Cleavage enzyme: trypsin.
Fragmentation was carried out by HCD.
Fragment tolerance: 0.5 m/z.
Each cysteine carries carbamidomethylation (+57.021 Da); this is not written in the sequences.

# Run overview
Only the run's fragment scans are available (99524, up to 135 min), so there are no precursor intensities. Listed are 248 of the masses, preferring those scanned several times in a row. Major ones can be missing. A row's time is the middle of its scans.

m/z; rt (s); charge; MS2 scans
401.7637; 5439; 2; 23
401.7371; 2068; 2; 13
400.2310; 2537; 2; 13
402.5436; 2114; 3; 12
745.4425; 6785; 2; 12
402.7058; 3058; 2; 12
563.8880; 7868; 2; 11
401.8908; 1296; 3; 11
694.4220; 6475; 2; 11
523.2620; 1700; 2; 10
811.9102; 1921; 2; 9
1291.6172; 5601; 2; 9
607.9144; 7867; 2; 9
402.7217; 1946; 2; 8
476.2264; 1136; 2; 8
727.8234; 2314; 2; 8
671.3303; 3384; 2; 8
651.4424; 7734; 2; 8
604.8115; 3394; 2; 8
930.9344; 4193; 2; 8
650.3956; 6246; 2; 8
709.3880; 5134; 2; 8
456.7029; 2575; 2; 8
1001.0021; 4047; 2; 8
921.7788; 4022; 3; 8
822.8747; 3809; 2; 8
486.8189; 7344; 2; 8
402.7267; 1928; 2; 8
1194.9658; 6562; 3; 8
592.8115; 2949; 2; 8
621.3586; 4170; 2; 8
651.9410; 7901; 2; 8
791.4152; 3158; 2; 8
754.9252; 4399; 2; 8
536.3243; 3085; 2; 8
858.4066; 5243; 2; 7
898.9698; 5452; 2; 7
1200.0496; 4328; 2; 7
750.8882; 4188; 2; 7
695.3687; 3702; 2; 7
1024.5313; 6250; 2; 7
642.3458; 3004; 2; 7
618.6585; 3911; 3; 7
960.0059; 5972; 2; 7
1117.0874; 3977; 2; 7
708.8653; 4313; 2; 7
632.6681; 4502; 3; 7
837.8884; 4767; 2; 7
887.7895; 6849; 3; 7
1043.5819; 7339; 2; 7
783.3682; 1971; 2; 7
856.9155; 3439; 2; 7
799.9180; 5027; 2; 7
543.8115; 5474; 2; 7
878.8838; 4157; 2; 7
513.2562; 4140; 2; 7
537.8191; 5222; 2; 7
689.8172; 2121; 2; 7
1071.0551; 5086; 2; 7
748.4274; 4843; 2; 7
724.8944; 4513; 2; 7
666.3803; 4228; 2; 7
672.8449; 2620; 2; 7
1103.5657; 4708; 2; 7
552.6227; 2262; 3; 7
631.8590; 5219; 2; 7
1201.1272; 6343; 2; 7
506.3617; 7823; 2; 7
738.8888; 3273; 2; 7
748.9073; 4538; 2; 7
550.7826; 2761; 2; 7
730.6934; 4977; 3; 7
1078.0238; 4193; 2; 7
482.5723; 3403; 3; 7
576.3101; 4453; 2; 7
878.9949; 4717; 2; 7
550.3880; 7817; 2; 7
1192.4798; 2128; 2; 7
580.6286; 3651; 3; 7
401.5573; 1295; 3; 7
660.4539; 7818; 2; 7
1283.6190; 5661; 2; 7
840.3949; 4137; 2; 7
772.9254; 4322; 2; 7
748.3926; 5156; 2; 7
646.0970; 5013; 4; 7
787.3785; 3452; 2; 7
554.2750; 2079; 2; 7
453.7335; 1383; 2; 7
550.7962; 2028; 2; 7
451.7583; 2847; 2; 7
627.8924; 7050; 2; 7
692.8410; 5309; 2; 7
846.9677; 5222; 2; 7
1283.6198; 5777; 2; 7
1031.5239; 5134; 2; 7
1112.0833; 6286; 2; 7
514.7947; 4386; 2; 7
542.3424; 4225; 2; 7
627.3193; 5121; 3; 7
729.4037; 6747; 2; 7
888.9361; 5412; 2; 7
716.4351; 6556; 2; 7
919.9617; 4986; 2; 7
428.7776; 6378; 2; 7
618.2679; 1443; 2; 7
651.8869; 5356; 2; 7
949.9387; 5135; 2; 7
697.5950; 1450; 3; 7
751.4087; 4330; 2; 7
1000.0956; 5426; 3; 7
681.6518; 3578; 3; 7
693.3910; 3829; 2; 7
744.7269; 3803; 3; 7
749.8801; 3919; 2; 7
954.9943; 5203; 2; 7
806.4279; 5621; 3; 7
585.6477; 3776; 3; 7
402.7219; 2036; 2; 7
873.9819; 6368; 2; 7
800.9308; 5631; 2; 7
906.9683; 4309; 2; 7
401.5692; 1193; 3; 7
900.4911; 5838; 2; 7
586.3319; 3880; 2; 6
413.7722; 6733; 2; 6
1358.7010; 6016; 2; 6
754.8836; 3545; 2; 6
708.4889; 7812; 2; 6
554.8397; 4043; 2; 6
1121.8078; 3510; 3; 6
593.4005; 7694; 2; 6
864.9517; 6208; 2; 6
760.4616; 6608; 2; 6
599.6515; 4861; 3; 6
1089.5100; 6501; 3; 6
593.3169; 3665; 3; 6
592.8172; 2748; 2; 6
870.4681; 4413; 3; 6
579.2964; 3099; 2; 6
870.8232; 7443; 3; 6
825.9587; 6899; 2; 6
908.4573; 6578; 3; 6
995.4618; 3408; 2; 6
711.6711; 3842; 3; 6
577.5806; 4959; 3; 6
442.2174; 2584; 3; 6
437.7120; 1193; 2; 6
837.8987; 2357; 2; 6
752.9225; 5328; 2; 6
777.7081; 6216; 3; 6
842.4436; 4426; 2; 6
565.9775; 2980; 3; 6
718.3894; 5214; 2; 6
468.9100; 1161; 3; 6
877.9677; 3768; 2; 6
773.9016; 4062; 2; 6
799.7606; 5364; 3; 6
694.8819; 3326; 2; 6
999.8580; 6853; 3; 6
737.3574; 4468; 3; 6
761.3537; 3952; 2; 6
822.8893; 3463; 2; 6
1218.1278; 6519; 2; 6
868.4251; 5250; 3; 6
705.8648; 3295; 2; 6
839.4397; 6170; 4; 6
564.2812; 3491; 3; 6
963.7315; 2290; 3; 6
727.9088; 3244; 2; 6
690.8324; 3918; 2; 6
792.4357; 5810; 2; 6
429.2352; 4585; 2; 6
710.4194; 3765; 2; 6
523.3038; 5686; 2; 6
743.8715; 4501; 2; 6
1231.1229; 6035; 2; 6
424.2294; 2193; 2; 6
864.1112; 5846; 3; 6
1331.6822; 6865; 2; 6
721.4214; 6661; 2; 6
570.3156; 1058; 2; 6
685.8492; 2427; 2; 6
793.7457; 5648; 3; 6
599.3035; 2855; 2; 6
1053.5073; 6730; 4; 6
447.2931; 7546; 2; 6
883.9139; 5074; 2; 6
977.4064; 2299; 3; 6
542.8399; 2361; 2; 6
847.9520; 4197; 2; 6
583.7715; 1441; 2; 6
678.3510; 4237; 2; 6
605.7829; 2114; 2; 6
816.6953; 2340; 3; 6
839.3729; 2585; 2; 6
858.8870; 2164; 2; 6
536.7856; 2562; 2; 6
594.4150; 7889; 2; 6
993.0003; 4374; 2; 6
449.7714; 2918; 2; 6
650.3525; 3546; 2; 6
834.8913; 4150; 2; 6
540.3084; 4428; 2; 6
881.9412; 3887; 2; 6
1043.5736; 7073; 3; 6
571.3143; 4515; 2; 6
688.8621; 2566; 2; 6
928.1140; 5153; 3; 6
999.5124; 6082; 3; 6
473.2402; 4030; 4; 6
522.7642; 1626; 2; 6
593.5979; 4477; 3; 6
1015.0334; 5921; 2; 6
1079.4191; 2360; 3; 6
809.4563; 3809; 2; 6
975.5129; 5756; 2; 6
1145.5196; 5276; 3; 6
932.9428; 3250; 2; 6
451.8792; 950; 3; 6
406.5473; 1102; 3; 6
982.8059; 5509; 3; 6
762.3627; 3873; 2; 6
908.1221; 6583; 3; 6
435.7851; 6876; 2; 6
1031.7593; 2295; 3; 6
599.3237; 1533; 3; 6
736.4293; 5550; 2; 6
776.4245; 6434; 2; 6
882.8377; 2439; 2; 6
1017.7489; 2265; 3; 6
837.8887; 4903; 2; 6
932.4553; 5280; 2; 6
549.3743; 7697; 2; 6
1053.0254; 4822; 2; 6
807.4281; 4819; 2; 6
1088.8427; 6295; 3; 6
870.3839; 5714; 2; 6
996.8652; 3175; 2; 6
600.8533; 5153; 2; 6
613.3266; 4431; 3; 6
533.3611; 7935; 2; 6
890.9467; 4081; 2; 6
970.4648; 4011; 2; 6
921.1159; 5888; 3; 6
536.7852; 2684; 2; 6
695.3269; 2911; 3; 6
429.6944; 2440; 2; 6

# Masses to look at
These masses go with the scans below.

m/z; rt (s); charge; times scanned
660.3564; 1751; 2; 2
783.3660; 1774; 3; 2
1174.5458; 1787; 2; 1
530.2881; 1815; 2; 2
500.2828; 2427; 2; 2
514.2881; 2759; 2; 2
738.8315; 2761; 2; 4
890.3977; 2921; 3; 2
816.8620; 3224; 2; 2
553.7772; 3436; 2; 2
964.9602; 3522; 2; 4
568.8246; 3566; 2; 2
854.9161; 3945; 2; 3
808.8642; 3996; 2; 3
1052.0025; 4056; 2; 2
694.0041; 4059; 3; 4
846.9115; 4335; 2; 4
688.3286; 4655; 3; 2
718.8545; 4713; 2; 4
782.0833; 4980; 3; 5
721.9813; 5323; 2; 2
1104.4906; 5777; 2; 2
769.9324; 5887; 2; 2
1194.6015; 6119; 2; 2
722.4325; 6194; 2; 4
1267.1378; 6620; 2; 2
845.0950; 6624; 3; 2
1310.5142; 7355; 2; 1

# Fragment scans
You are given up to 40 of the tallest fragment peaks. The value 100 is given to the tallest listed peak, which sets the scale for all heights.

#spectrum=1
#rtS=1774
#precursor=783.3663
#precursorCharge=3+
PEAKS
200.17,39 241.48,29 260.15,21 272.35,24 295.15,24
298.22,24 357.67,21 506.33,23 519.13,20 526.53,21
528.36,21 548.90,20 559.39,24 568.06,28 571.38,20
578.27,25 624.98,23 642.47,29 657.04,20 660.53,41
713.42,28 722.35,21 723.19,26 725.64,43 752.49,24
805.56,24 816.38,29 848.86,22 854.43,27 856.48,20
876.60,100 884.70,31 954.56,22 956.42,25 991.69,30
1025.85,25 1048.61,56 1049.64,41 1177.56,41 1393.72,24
Candidate: AQAKPTQETSEEGDSETSTVPR
Probability: 0.99
Also possible: none close
What each peak is: y2 272.35 | y5 559.39 | y6 660.53 | y8 876.60 | y9 991.69 | y10 1048.61 | y11 1177.56 | y13 1393.72 | b2 200.17 | b7 725.64 | b8 854.43 | y10 isotope 1049.64

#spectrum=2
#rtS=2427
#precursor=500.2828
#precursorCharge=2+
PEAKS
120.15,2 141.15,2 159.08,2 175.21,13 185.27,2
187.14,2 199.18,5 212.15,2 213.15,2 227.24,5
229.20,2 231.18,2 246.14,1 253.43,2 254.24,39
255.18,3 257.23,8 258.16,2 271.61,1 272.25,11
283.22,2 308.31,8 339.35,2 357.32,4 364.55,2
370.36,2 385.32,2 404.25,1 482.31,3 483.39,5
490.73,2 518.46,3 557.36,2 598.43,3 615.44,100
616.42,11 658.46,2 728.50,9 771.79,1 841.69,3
Candidate: GTLIPNASAR
Probability: 0.99
Also possible: none close
What each peak is: y1 175.21 | y5 518.46 | y6 615.44 | y6 2+ 308.31 | y7 728.50 | y8 841.69 | b3 272.25 | b4 385.32 | b5 482.31 | y2-NH3 229.20 | y6-NH3 598.43 | b3-H2O 254.24 | a4 357.32 | y6 isotope 616.42

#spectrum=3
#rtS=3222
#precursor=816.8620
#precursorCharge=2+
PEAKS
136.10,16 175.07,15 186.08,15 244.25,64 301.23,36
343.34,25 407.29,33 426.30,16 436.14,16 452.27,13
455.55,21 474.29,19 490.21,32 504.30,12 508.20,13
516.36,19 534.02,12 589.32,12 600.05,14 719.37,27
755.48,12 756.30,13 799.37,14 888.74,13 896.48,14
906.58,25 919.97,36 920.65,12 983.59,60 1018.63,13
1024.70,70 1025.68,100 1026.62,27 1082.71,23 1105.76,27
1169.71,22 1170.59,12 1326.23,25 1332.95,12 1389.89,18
Candidate: DQGYSVSLM[Oxidation]ADSTSR
Probability: 0.99
Also possible: none close
What each peak is: y8 896.48 | y9 983.59 | y10 1082.71 | y11 1169.71 | y13 1389.89 | b2 244.25 | b3 301.23 | b7-H2O 719.37 | Imm-Y 136.10 | y11 isotope 1170.59

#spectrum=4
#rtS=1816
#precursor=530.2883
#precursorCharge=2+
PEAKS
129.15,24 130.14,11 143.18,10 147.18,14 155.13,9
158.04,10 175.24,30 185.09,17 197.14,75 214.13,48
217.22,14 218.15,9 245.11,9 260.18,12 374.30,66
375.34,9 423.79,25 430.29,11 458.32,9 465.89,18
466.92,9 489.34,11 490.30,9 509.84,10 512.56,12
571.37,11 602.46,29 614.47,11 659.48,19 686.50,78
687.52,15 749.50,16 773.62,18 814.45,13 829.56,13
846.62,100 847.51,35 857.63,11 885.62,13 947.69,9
Candidate: GRPFIDQAR
Probability: 0.99
Also possible: none close
What each peak is: y1 175.24 | y3 374.30 | y4 489.34 | y5 602.46 | y6 749.50 | y7 846.62 | y7 2+ 423.79 | b2 214.13 | b4 458.32 | b5 571.37 | b6 686.50 | b7 814.45 | b8 885.62 | y7-NH3 829.56 | b2-NH3 197.14 | b6 isotope 687.52 | y7 isotope 847.51

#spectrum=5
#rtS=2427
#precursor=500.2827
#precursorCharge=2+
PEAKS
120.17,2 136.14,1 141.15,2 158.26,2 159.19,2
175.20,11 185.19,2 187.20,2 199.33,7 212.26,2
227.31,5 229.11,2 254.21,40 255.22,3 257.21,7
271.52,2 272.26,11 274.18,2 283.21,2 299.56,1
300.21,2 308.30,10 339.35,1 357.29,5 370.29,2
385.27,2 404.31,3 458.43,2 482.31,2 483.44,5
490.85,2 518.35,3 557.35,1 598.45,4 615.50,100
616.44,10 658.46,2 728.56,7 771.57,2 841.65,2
Same precursor as scan 2 and at about the same time. Shared peaks include scan 2's b4, b5, y1, y5, y6, y6 2+, y7 and y8.
Candidate: GTLIPNASAR
Probability: 0.99
Also possible: none close
What each peak is: y1 175.20 | y4 404.31 | y5 518.35 | y6 615.50 | y6 2+ 308.30 | y7 728.56 | y8 841.65 | b3 272.26 | b4 385.27 | b5 482.31 | y1-NH3 158.26 | y6-NH3 598.45 | b3-H2O 254.21 | a4 357.29 | y6 isotope 616.44

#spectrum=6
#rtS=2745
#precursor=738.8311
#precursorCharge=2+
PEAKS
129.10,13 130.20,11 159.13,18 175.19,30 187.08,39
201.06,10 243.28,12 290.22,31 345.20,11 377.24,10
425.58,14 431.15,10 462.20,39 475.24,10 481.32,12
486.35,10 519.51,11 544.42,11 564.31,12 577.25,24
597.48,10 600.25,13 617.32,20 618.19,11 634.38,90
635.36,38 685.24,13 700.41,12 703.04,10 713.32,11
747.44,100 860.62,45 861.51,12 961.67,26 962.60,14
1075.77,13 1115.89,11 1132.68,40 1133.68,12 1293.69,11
Candidate: DAGTGNTLIGDGDDR
Probability: 0.99
Also possible: none close
What each peak is: y1 175.19 | y2 290.22 | y4 462.20 | y5 577.25 | y6 634.38 | y7 747.44 | y8 860.62 | y8 2+ 431.15 | y9 961.67 | y9 2+ 481.32 | y10 1075.77 | y11 1132.68 | b2 187.08 | b4 345.20 | b7-NH3 600.25 | b8-NH3 713.32 | a2 159.13 | b7 or y6-NH3 617.32 | y6 isotope 635.36 | y8 isotope 861.51 | y9 isotope 962.60 | y11 isotope 1133.68

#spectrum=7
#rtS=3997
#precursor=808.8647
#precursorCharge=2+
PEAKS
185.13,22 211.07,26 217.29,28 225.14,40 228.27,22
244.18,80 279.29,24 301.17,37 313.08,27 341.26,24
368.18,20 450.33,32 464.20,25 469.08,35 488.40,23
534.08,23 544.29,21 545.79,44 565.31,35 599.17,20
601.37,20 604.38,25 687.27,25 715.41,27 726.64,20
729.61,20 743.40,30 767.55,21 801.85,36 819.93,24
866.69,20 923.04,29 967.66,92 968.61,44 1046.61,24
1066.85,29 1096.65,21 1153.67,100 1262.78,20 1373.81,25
Relative to scan 3, the neutral mass is about 15.99 Da lighter. The peaks in common include scan 3's b2 and b3. Moved by the same mass: that scan's y9 to 967.66, y11 to 1153.67, y13 to 1373.81.
Candidate: DQGYSVSLMADSTSR
Probability: 0.99
Also possible: none close
What each peak is: y4 450.33 | y5 565.31 | y7 767.55 | y9 967.66 | y10 2+ 534.08 | y11 1153.67 | y13 1373.81 | y13 2+ 687.27 | b2 244.18 | b3 301.17 | b4 464.20 | y9 isotope 968.61

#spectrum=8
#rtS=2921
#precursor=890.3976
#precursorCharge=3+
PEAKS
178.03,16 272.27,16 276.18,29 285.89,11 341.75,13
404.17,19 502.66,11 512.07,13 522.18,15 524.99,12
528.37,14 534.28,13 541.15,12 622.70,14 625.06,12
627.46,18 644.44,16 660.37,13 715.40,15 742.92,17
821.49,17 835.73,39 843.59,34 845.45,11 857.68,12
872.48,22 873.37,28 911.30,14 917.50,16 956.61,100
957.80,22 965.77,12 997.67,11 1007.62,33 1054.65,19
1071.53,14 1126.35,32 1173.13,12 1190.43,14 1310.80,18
Candidate: AAFQEQTTSNYQNNDPNTGFQHR via the M+1 peak
Probability: 0.85
Also possible: another sequence or form (confidence 0.15)
What each peak is: y5 644.44 | y8 956.61 | y9 1071.53 | y17 2+ 997.67 | y19 2+ 1126.35 | y20 2+ 1190.43 | y5-NH3 627.46 | y9-NH3 1054.65 | b3-H2O 272.27 | y8 isotope 957.80

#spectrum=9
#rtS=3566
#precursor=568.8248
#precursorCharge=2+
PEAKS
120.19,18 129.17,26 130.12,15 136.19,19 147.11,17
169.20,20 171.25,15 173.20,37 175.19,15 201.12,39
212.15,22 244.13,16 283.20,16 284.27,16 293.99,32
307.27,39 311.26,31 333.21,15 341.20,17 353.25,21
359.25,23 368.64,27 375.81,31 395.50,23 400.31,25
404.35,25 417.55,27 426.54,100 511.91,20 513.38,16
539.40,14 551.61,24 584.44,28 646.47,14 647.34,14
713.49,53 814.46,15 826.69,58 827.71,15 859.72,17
Candidate: NPVLEALPAGR
Probability: 0.99
Also possible: none close
What each peak is: y1 175.19 | y4 400.31 | y5 513.38 | y6 584.44 | y7 713.49 | y8 826.69 | y10 2+ 511.91 | b2 212.15 | b3 311.26 | a3 283.20 | y8 isotope 827.71

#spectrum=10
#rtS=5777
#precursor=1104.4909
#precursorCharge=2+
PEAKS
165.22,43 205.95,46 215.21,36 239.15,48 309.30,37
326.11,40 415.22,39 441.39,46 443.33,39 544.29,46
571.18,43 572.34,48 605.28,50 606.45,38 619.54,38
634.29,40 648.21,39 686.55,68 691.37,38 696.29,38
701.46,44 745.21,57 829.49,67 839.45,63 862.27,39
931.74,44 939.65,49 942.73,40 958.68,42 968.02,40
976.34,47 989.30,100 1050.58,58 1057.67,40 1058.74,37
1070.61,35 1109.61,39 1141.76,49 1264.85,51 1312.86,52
Candidate: not identified

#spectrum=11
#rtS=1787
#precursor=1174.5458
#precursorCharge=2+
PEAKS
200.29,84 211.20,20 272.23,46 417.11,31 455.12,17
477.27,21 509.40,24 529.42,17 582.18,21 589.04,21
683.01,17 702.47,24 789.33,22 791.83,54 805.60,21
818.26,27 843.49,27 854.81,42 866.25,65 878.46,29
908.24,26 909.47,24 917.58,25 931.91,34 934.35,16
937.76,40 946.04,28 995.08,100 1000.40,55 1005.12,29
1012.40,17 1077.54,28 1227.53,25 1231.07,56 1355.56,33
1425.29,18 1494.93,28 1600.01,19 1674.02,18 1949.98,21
The same neutral mass as scan 1, at another charge and at about the same time. The peaks in common include scan 1's b2, b8 and y2.
Candidate: AQAKPTQETSEEGDSETSTVPR
Probability: 0.90
Also possible: none close
What each peak is: y2 272.23 | y7 789.33 | y14 1494.93 | y18 1949.98 | b2 200.29 | b8 854.81 | b9-H2O 937.76

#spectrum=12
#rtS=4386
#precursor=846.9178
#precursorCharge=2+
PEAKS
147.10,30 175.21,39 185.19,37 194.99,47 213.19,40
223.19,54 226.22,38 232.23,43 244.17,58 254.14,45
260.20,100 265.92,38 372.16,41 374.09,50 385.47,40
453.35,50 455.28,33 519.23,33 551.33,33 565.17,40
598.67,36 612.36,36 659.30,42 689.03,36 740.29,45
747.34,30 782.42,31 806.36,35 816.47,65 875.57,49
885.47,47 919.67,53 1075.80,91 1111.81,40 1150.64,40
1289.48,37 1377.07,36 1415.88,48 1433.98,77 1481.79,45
Candidate: VCGTAEGVTALQMDIK
Probability: 0.99
Also possible: none close
What each peak is: y1 147.10 | y6 747.34 | y8 919.67 | y10 1075.80 | y13 1377.07 | y13 2+ 689.03 | y14 1433.98 | b9 875.57 | a2 232.23 | b2 or y2 260.20

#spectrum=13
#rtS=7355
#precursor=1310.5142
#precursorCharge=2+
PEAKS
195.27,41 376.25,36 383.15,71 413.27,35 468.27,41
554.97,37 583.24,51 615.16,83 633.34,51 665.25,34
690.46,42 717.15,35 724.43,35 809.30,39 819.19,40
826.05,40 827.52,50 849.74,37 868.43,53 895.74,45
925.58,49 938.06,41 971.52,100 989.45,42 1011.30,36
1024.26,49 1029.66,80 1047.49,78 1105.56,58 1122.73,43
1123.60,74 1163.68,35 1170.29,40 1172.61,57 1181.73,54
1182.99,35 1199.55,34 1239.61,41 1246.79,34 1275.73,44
Candidate: unassigned

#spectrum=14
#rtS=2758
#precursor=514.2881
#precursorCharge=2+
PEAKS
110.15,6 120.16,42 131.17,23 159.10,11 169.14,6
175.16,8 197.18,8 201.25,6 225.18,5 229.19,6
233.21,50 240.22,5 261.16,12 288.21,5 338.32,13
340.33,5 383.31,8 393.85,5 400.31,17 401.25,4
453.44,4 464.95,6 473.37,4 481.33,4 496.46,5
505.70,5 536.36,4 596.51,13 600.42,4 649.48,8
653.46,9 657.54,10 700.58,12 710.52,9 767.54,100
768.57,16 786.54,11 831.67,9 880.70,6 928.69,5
Candidate: FLGGGPVPQR
Probability: 0.99
Also possible: none close
What each peak is: y1 175.16 | y3 400.31 | y5 596.51 | y6 653.46 | y7 710.52 | y8 767.54 | y9 880.70 | b2 261.16 | y3-NH3 383.31 | y4-H2O 481.33 | a2 233.21 | a7 600.42 | y3 isotope 401.25 | y8 isotope 768.57

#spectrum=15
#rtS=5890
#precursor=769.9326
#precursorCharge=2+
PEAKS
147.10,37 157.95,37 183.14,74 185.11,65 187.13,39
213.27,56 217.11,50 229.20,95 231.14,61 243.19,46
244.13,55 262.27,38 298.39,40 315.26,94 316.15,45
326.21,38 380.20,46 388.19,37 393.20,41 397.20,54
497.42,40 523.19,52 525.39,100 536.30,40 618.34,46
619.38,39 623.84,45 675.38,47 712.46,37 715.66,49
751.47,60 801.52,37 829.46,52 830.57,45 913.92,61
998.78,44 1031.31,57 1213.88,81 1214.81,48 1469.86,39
Candidate: DPISQAAFALPLPAK
Probability: 0.99
Also possible: none close
What each peak is: y1 147.10 | y3 315.26 | y5 525.39 | y10 998.78 | y12 1213.88 | y14 2+ 712.46 | b2 213.27 | b3 326.21 | a2 185.11 | a3 298.39 | y12 isotope 1214.81

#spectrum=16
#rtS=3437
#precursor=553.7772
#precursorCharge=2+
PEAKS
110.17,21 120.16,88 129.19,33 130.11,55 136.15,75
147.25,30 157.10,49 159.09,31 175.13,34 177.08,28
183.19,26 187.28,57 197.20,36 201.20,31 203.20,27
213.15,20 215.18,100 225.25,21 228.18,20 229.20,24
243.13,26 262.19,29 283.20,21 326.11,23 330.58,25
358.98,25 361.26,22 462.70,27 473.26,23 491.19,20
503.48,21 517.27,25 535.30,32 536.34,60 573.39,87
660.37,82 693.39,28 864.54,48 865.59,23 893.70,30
Candidate: ELGFSPDVSR
Probability: 0.99
Also possible: none close
What each peak is: y1 175.13 | y2 262.19 | y3 361.26 | y5 573.39 | y6 660.37 | y8 864.54 | b2 243.13 | y1-H2O 157.10 | b2-H2O 225.25 | b3-NH3 283.20 | a2 215.18 | Imm-F 120.16 | y8 isotope 865.59

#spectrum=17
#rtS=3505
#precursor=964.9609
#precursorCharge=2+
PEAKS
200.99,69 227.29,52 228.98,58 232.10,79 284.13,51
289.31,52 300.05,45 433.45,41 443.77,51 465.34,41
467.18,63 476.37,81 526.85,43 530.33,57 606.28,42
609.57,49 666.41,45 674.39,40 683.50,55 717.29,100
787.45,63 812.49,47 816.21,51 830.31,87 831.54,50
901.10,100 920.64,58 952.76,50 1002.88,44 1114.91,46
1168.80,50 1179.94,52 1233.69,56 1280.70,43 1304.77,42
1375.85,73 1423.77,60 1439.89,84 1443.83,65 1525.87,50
Candidate: GPEAAQAAM[Oxidation]NAALIQEDGR
Probability: 0.99
Also possible: none close
What each peak is: y2 232.10 | y4 476.37 | y6 717.29 | y7 830.31 | y11 1233.69 | y12 1304.77 | y13 1375.85 | b3 284.13

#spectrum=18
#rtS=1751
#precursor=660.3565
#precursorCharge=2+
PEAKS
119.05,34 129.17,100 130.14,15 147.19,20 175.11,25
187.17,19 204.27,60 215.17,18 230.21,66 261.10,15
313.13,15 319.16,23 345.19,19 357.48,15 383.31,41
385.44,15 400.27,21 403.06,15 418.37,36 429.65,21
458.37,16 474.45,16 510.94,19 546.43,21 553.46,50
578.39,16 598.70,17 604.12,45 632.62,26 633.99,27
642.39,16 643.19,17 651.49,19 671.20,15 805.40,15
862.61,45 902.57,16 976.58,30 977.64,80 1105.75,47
Candidate: ITKDETTIVDGK
Probability: 0.99
Also possible: none close
What each peak is: y1 147.19 | y2 204.27 | y3 319.16 | y4 418.37 | y6 632.62 | y8 862.61 | y9 977.64 | y10 1105.75 | y10 2+ 553.46 | y11 2+ 604.12 | b2 215.17 | b4 458.37 | b8 902.57 | y1-H2O 129.17 | y4-H2O 400.27 | a2 or y2-NH3 187.17 | prec-H2O 2+ 651.49

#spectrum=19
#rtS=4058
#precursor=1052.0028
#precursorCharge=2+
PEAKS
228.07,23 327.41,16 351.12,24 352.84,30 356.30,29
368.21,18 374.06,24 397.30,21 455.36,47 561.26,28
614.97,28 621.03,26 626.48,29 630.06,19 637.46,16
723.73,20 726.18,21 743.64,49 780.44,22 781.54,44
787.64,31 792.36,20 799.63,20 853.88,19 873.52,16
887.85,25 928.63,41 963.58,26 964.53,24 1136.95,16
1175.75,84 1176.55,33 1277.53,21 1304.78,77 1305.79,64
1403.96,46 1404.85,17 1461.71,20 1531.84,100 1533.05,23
Candidate: SGTVQVQVEPDSPAFAEADR
Probability: 0.90
Also possible: none close
What each peak is: y5 561.26 | y9 963.58 | y11 1175.75 | y12 1304.78 | y13 1403.96 | y14 1531.84 | b8 799.63 | b9 928.63 | b3-H2O 228.07 | b4-H2O 327.41 | b5-H2O 455.36 | b8-H2O 781.54 | y12 isotope 1305.79 | y13 isotope 1404.85

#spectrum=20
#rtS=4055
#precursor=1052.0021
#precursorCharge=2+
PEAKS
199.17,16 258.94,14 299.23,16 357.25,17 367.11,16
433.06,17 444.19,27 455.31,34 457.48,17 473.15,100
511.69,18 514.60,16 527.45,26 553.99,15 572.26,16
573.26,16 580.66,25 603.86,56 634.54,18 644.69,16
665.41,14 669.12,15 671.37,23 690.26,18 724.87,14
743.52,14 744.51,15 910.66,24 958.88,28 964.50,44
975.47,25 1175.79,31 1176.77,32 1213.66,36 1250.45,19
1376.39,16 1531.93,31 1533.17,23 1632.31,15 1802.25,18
Candidate: SGTVQVQVEPDSPAFAEADR
Probability: 0.60
Also possible: another sequence or form (confidence 0.40)
What each peak is: y11 1175.79 | y14 1531.93 | b5 473.15 | b6 572.26 | b5-H2O 455.31 | b9-H2O 910.66

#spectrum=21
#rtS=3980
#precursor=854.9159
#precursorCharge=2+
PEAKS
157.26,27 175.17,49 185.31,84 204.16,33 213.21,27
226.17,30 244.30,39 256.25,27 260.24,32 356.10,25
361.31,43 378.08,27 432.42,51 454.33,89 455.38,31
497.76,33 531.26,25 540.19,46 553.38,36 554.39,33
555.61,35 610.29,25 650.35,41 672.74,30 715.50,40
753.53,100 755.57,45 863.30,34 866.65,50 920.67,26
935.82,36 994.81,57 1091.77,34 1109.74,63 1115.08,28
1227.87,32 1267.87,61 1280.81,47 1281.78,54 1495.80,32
Candidate: VCGTAEGVTALQM[Oxidation]DIK
Probability: 0.90
Also possible: none close
What each peak is: y5 650.35 | y8 935.82 | y10 1091.77 | y2 or b2 260.24

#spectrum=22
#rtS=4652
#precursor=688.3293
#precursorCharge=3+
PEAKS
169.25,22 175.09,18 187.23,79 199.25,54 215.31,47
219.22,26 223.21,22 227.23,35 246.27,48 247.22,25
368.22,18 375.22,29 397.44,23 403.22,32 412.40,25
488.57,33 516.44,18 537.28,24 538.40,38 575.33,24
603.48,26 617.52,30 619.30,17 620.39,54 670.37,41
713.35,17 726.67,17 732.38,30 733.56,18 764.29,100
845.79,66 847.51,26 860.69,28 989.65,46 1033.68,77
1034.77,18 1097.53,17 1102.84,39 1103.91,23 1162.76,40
Candidate: [Gln->pyro-Glu]-QDFYTSVHIEKDEIEAR
Probability: 0.99
Also possible: none close
What each peak is: y1 175.09 | y2 246.27 | y3 375.22 | y4 488.57 | y5 617.52 | y6 732.38 | y7 860.69 | y8 989.65 | y9 1102.84 | y12 2+ 713.35 | y13 2+ 764.29 | y14 2+ 845.79 | b2 227.23 | b4 537.28 | a2 199.25 | y10 2+ or b5-H2O 620.39 | y6 isotope 733.56 | y9 isotope 1103.91

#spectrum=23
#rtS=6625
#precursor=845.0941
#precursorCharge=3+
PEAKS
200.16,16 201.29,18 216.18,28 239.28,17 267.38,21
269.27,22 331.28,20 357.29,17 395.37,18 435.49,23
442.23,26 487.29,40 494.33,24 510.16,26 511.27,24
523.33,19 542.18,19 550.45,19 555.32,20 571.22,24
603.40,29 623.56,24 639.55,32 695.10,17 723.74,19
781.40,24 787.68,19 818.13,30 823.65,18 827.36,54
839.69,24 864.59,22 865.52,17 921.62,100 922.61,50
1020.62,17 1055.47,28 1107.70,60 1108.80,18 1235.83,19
Candidate: VVDQLFGPQGSVAQSVGGDAADFLR
Probability: 0.90
Also possible: none close
What each peak is: y3 435.49 | y4 550.45 | y8 864.59 | y9 921.62 | y10 1020.62 | y11 1107.70 | y12 1235.83 | b4 442.23 | b5 555.32 | y5-H2O 603.40 | y9 isotope 922.61 | y11 isotope 1108.80

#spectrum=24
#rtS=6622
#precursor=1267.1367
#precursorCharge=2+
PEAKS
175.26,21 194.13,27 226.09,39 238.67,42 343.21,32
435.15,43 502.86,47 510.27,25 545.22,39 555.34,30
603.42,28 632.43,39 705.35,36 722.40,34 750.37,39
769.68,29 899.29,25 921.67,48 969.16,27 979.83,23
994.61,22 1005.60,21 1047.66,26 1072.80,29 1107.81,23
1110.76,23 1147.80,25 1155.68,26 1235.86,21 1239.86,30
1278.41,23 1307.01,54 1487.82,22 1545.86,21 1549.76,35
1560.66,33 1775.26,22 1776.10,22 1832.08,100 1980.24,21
The same neutral mass as scan 23, in a different charge state and at about the same time. Recurring here: that scan's b5, y3, y9, y11 and y12.
Candidate: VVDQLFGPQGSVAQSVGGDAADFLR
Probability: 0.90
Also possible: none close
What each peak is: y1 175.26 | y3 435.15 | y9 921.67 | y11 1107.81 | y12 1235.86 | y13 1307.01 | y16 1549.76 | y18 1775.26 | y19 1832.08 | b5 555.34 | y5-H2O 603.42 | b11-H2O or y22 2+ 1110.76 | y18 isotope 1776.10

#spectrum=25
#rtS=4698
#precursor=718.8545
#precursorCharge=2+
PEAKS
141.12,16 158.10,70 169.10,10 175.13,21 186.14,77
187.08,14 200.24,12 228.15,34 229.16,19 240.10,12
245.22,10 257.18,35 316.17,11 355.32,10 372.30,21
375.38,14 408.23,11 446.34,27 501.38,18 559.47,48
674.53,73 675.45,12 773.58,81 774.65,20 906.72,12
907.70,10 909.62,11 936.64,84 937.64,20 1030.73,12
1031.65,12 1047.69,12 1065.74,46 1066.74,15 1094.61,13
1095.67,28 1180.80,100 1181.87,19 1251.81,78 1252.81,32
Candidate: NAADEYVDLASIR
Probability: 0.99
Also possible: none close
What each peak is: y1 175.13 | y3 375.38 | y4 446.34 | y5 559.47 | y6 674.53 | y7 773.58 | y8 936.64 | y9 1065.74 | y10 1180.80 | y11 1251.81 | b2 186.14 | b3 257.18 | b4 372.30 | b5 501.38 | y9-H2O 1047.69 | b2-NH3 169.10 | b3-NH3 240.10 | b4-NH3 355.32 | a2 158.10 | y6 isotope 675.45 | y7 isotope 774.65 | y8 isotope 937.64 | y9 isotope 1066.74 | y10 isotope 1181.87 | y11 isotope 1252.81

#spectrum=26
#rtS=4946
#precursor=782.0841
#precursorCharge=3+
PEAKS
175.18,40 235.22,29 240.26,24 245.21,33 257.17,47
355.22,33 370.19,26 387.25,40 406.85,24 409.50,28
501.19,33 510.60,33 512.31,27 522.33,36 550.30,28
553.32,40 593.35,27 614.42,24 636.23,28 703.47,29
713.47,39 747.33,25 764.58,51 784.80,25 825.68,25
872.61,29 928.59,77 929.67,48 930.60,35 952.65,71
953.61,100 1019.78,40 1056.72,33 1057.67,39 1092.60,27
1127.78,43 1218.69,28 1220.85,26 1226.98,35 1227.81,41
Candidate: HVDGLLQQQVVAQGGSLINPDR
Probability: 0.99
Also possible: none close
What each peak is: y1 175.18 | y3 387.25 | y4 501.19 | y5 614.42 | y9 928.59 | y10 1056.72 | y11 1127.78 | y12 1226.98 | b4 409.50 | b5 522.33 | b9 2+ 510.60 | y3-NH3 370.19 | b12-H2O 2+ 636.23 | y9 isotope 929.67

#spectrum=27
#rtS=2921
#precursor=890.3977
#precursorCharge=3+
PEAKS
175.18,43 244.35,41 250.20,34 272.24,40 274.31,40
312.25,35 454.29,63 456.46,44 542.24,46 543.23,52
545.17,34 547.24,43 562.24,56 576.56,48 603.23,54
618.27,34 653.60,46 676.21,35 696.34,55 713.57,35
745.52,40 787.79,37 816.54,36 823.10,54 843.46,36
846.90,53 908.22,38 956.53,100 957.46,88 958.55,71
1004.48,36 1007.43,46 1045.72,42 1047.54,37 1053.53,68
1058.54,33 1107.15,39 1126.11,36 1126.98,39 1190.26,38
Candidate: AAFQEQTTSNYQNNDPNTGFQHR via the M+1 peak
Probability: 0.80
Also possible: another sequence or form (confidence 0.20)
What each peak is: y1 175.18 | y2 312.25 | y6 745.52 | y8 956.53 | y19 2+ 1126.11 | y20 2+ 1190.26 | b5 547.24

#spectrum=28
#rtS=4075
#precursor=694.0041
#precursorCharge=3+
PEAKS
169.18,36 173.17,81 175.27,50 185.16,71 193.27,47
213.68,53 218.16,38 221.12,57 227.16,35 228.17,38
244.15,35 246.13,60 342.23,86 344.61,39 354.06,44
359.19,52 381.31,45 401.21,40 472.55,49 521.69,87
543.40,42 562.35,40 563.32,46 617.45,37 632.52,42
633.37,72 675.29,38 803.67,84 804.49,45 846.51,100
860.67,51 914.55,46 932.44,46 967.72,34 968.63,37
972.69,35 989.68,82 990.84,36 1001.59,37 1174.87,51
Compared with scan 22, the neutral mass is about 17.02 Da heavier. Recurring here: scan 22's y1, y2, y5, y7 and y8. Moved by the same mass: scan 22's b2 to 244.15.
Candidate: QDFYTSVHIEKDEIEAR
Probability: 0.90
Also possible: none close
What each peak is: y1 175.27 | y2 246.13 | y5 617.45 | y7 860.67 | y8 989.68 | b2 244.15 | b11 2+ 675.29 | y8 isotope 990.84

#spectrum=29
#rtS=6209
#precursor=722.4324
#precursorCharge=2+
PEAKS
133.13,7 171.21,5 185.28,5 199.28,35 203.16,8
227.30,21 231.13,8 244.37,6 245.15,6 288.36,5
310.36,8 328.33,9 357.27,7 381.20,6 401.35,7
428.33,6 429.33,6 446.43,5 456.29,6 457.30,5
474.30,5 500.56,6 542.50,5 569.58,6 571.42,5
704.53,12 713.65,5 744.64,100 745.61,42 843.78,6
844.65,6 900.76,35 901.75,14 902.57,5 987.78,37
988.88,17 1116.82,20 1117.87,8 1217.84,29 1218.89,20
Candidate: LLTESGVPFVLLR
Probability: 0.99
Also possible: none close
What each peak is: y2 288.36 | y3 401.35 | y4 500.56 | y6 744.64 | y7 843.78 | y8 900.76 | y9 987.78 | y10 1116.82 | y11 1217.84 | b2 227.30 | b3 328.33 | b3-H2O 310.36 | a2 199.28 | a4 429.33 | prec-H2O 2+ 713.65 | y6 isotope 745.61 | y8 isotope 901.75 | y9 isotope 988.88 | y10 isotope 1117.87 | y11 isotope 1218.89

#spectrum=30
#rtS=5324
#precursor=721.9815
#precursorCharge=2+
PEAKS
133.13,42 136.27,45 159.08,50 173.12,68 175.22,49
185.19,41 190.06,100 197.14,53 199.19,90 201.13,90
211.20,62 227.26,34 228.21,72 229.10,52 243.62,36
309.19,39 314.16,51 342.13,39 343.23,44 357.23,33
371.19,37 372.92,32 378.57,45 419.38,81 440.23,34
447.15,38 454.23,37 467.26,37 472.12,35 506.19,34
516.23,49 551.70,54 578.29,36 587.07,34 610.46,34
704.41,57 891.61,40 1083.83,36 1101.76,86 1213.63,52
Candidate: no peptide assigned

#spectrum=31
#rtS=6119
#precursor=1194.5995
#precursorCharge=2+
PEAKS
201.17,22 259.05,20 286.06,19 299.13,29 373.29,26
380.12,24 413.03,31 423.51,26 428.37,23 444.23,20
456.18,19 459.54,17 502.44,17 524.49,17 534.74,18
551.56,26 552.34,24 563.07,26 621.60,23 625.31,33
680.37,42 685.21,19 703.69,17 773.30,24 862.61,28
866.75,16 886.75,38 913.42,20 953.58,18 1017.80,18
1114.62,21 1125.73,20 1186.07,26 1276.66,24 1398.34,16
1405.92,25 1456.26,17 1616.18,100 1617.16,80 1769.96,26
Candidate: SEGVEASLPLPADTLVEQETFR
Probability: 0.85
Also possible: another sequence or form (confidence 0.15)
What each peak is: y3 423.51 | y5 680.37 | y12 1405.92 | y12 2+ 703.69 | y14 1616.18 | b4 373.29 | b5 502.44 | b8 773.30 | y14 isotope 1617.16

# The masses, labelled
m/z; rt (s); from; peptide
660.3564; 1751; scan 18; ITKDETTIVDGK
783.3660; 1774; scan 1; AQAKPTQETSEEGDSETSTVPR
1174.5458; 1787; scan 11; AQAKPTQETSEEGDSETSTVPR
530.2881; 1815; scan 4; GRPFIDQAR
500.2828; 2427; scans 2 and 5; GTLIPNASAR
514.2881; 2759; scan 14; FLGGGPVPQR
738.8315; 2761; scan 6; DAGTGNTLIGDGDDR
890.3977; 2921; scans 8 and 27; AAFQEQTTSNYQNNDPNTGFQHR via the M+1 peak
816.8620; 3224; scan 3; DQGYSVSLM[Oxidation]ADSTSR
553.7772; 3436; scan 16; ELGFSPDVSR
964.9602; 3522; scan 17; GPEAAQAAM[Oxidation]NAALIQEDGR
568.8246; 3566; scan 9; NPVLEALPAGR
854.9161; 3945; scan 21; VCGTAEGVTALQM[Oxidation]DIK
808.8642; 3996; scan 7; DQGYSVSLMADSTSR
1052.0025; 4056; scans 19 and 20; SGTVQVQVEPDSPAFAEADR
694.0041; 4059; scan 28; QDFYTSVHIEKDEIEAR
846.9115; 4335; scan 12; VCGTAEGVTALQMDIK
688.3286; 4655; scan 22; [Gln->pyro-Glu]-QDFYTSVHIEKDEIEAR
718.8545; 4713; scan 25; NAADEYVDLASIR
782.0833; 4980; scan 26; HVDGLLQQQVVAQGGSLINPDR
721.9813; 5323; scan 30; unknown
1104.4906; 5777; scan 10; unknown
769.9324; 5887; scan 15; DPISQAAFALPLPAK
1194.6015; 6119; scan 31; SEGVEASLPLPADTLVEQETFR
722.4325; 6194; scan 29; LLTESGVPFVLLR
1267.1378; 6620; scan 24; VVDQLFGPQGSVAQSVGGDAADFLR
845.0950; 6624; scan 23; VVDQLFGPQGSVAQSVGGDAADFLR
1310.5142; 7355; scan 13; unknown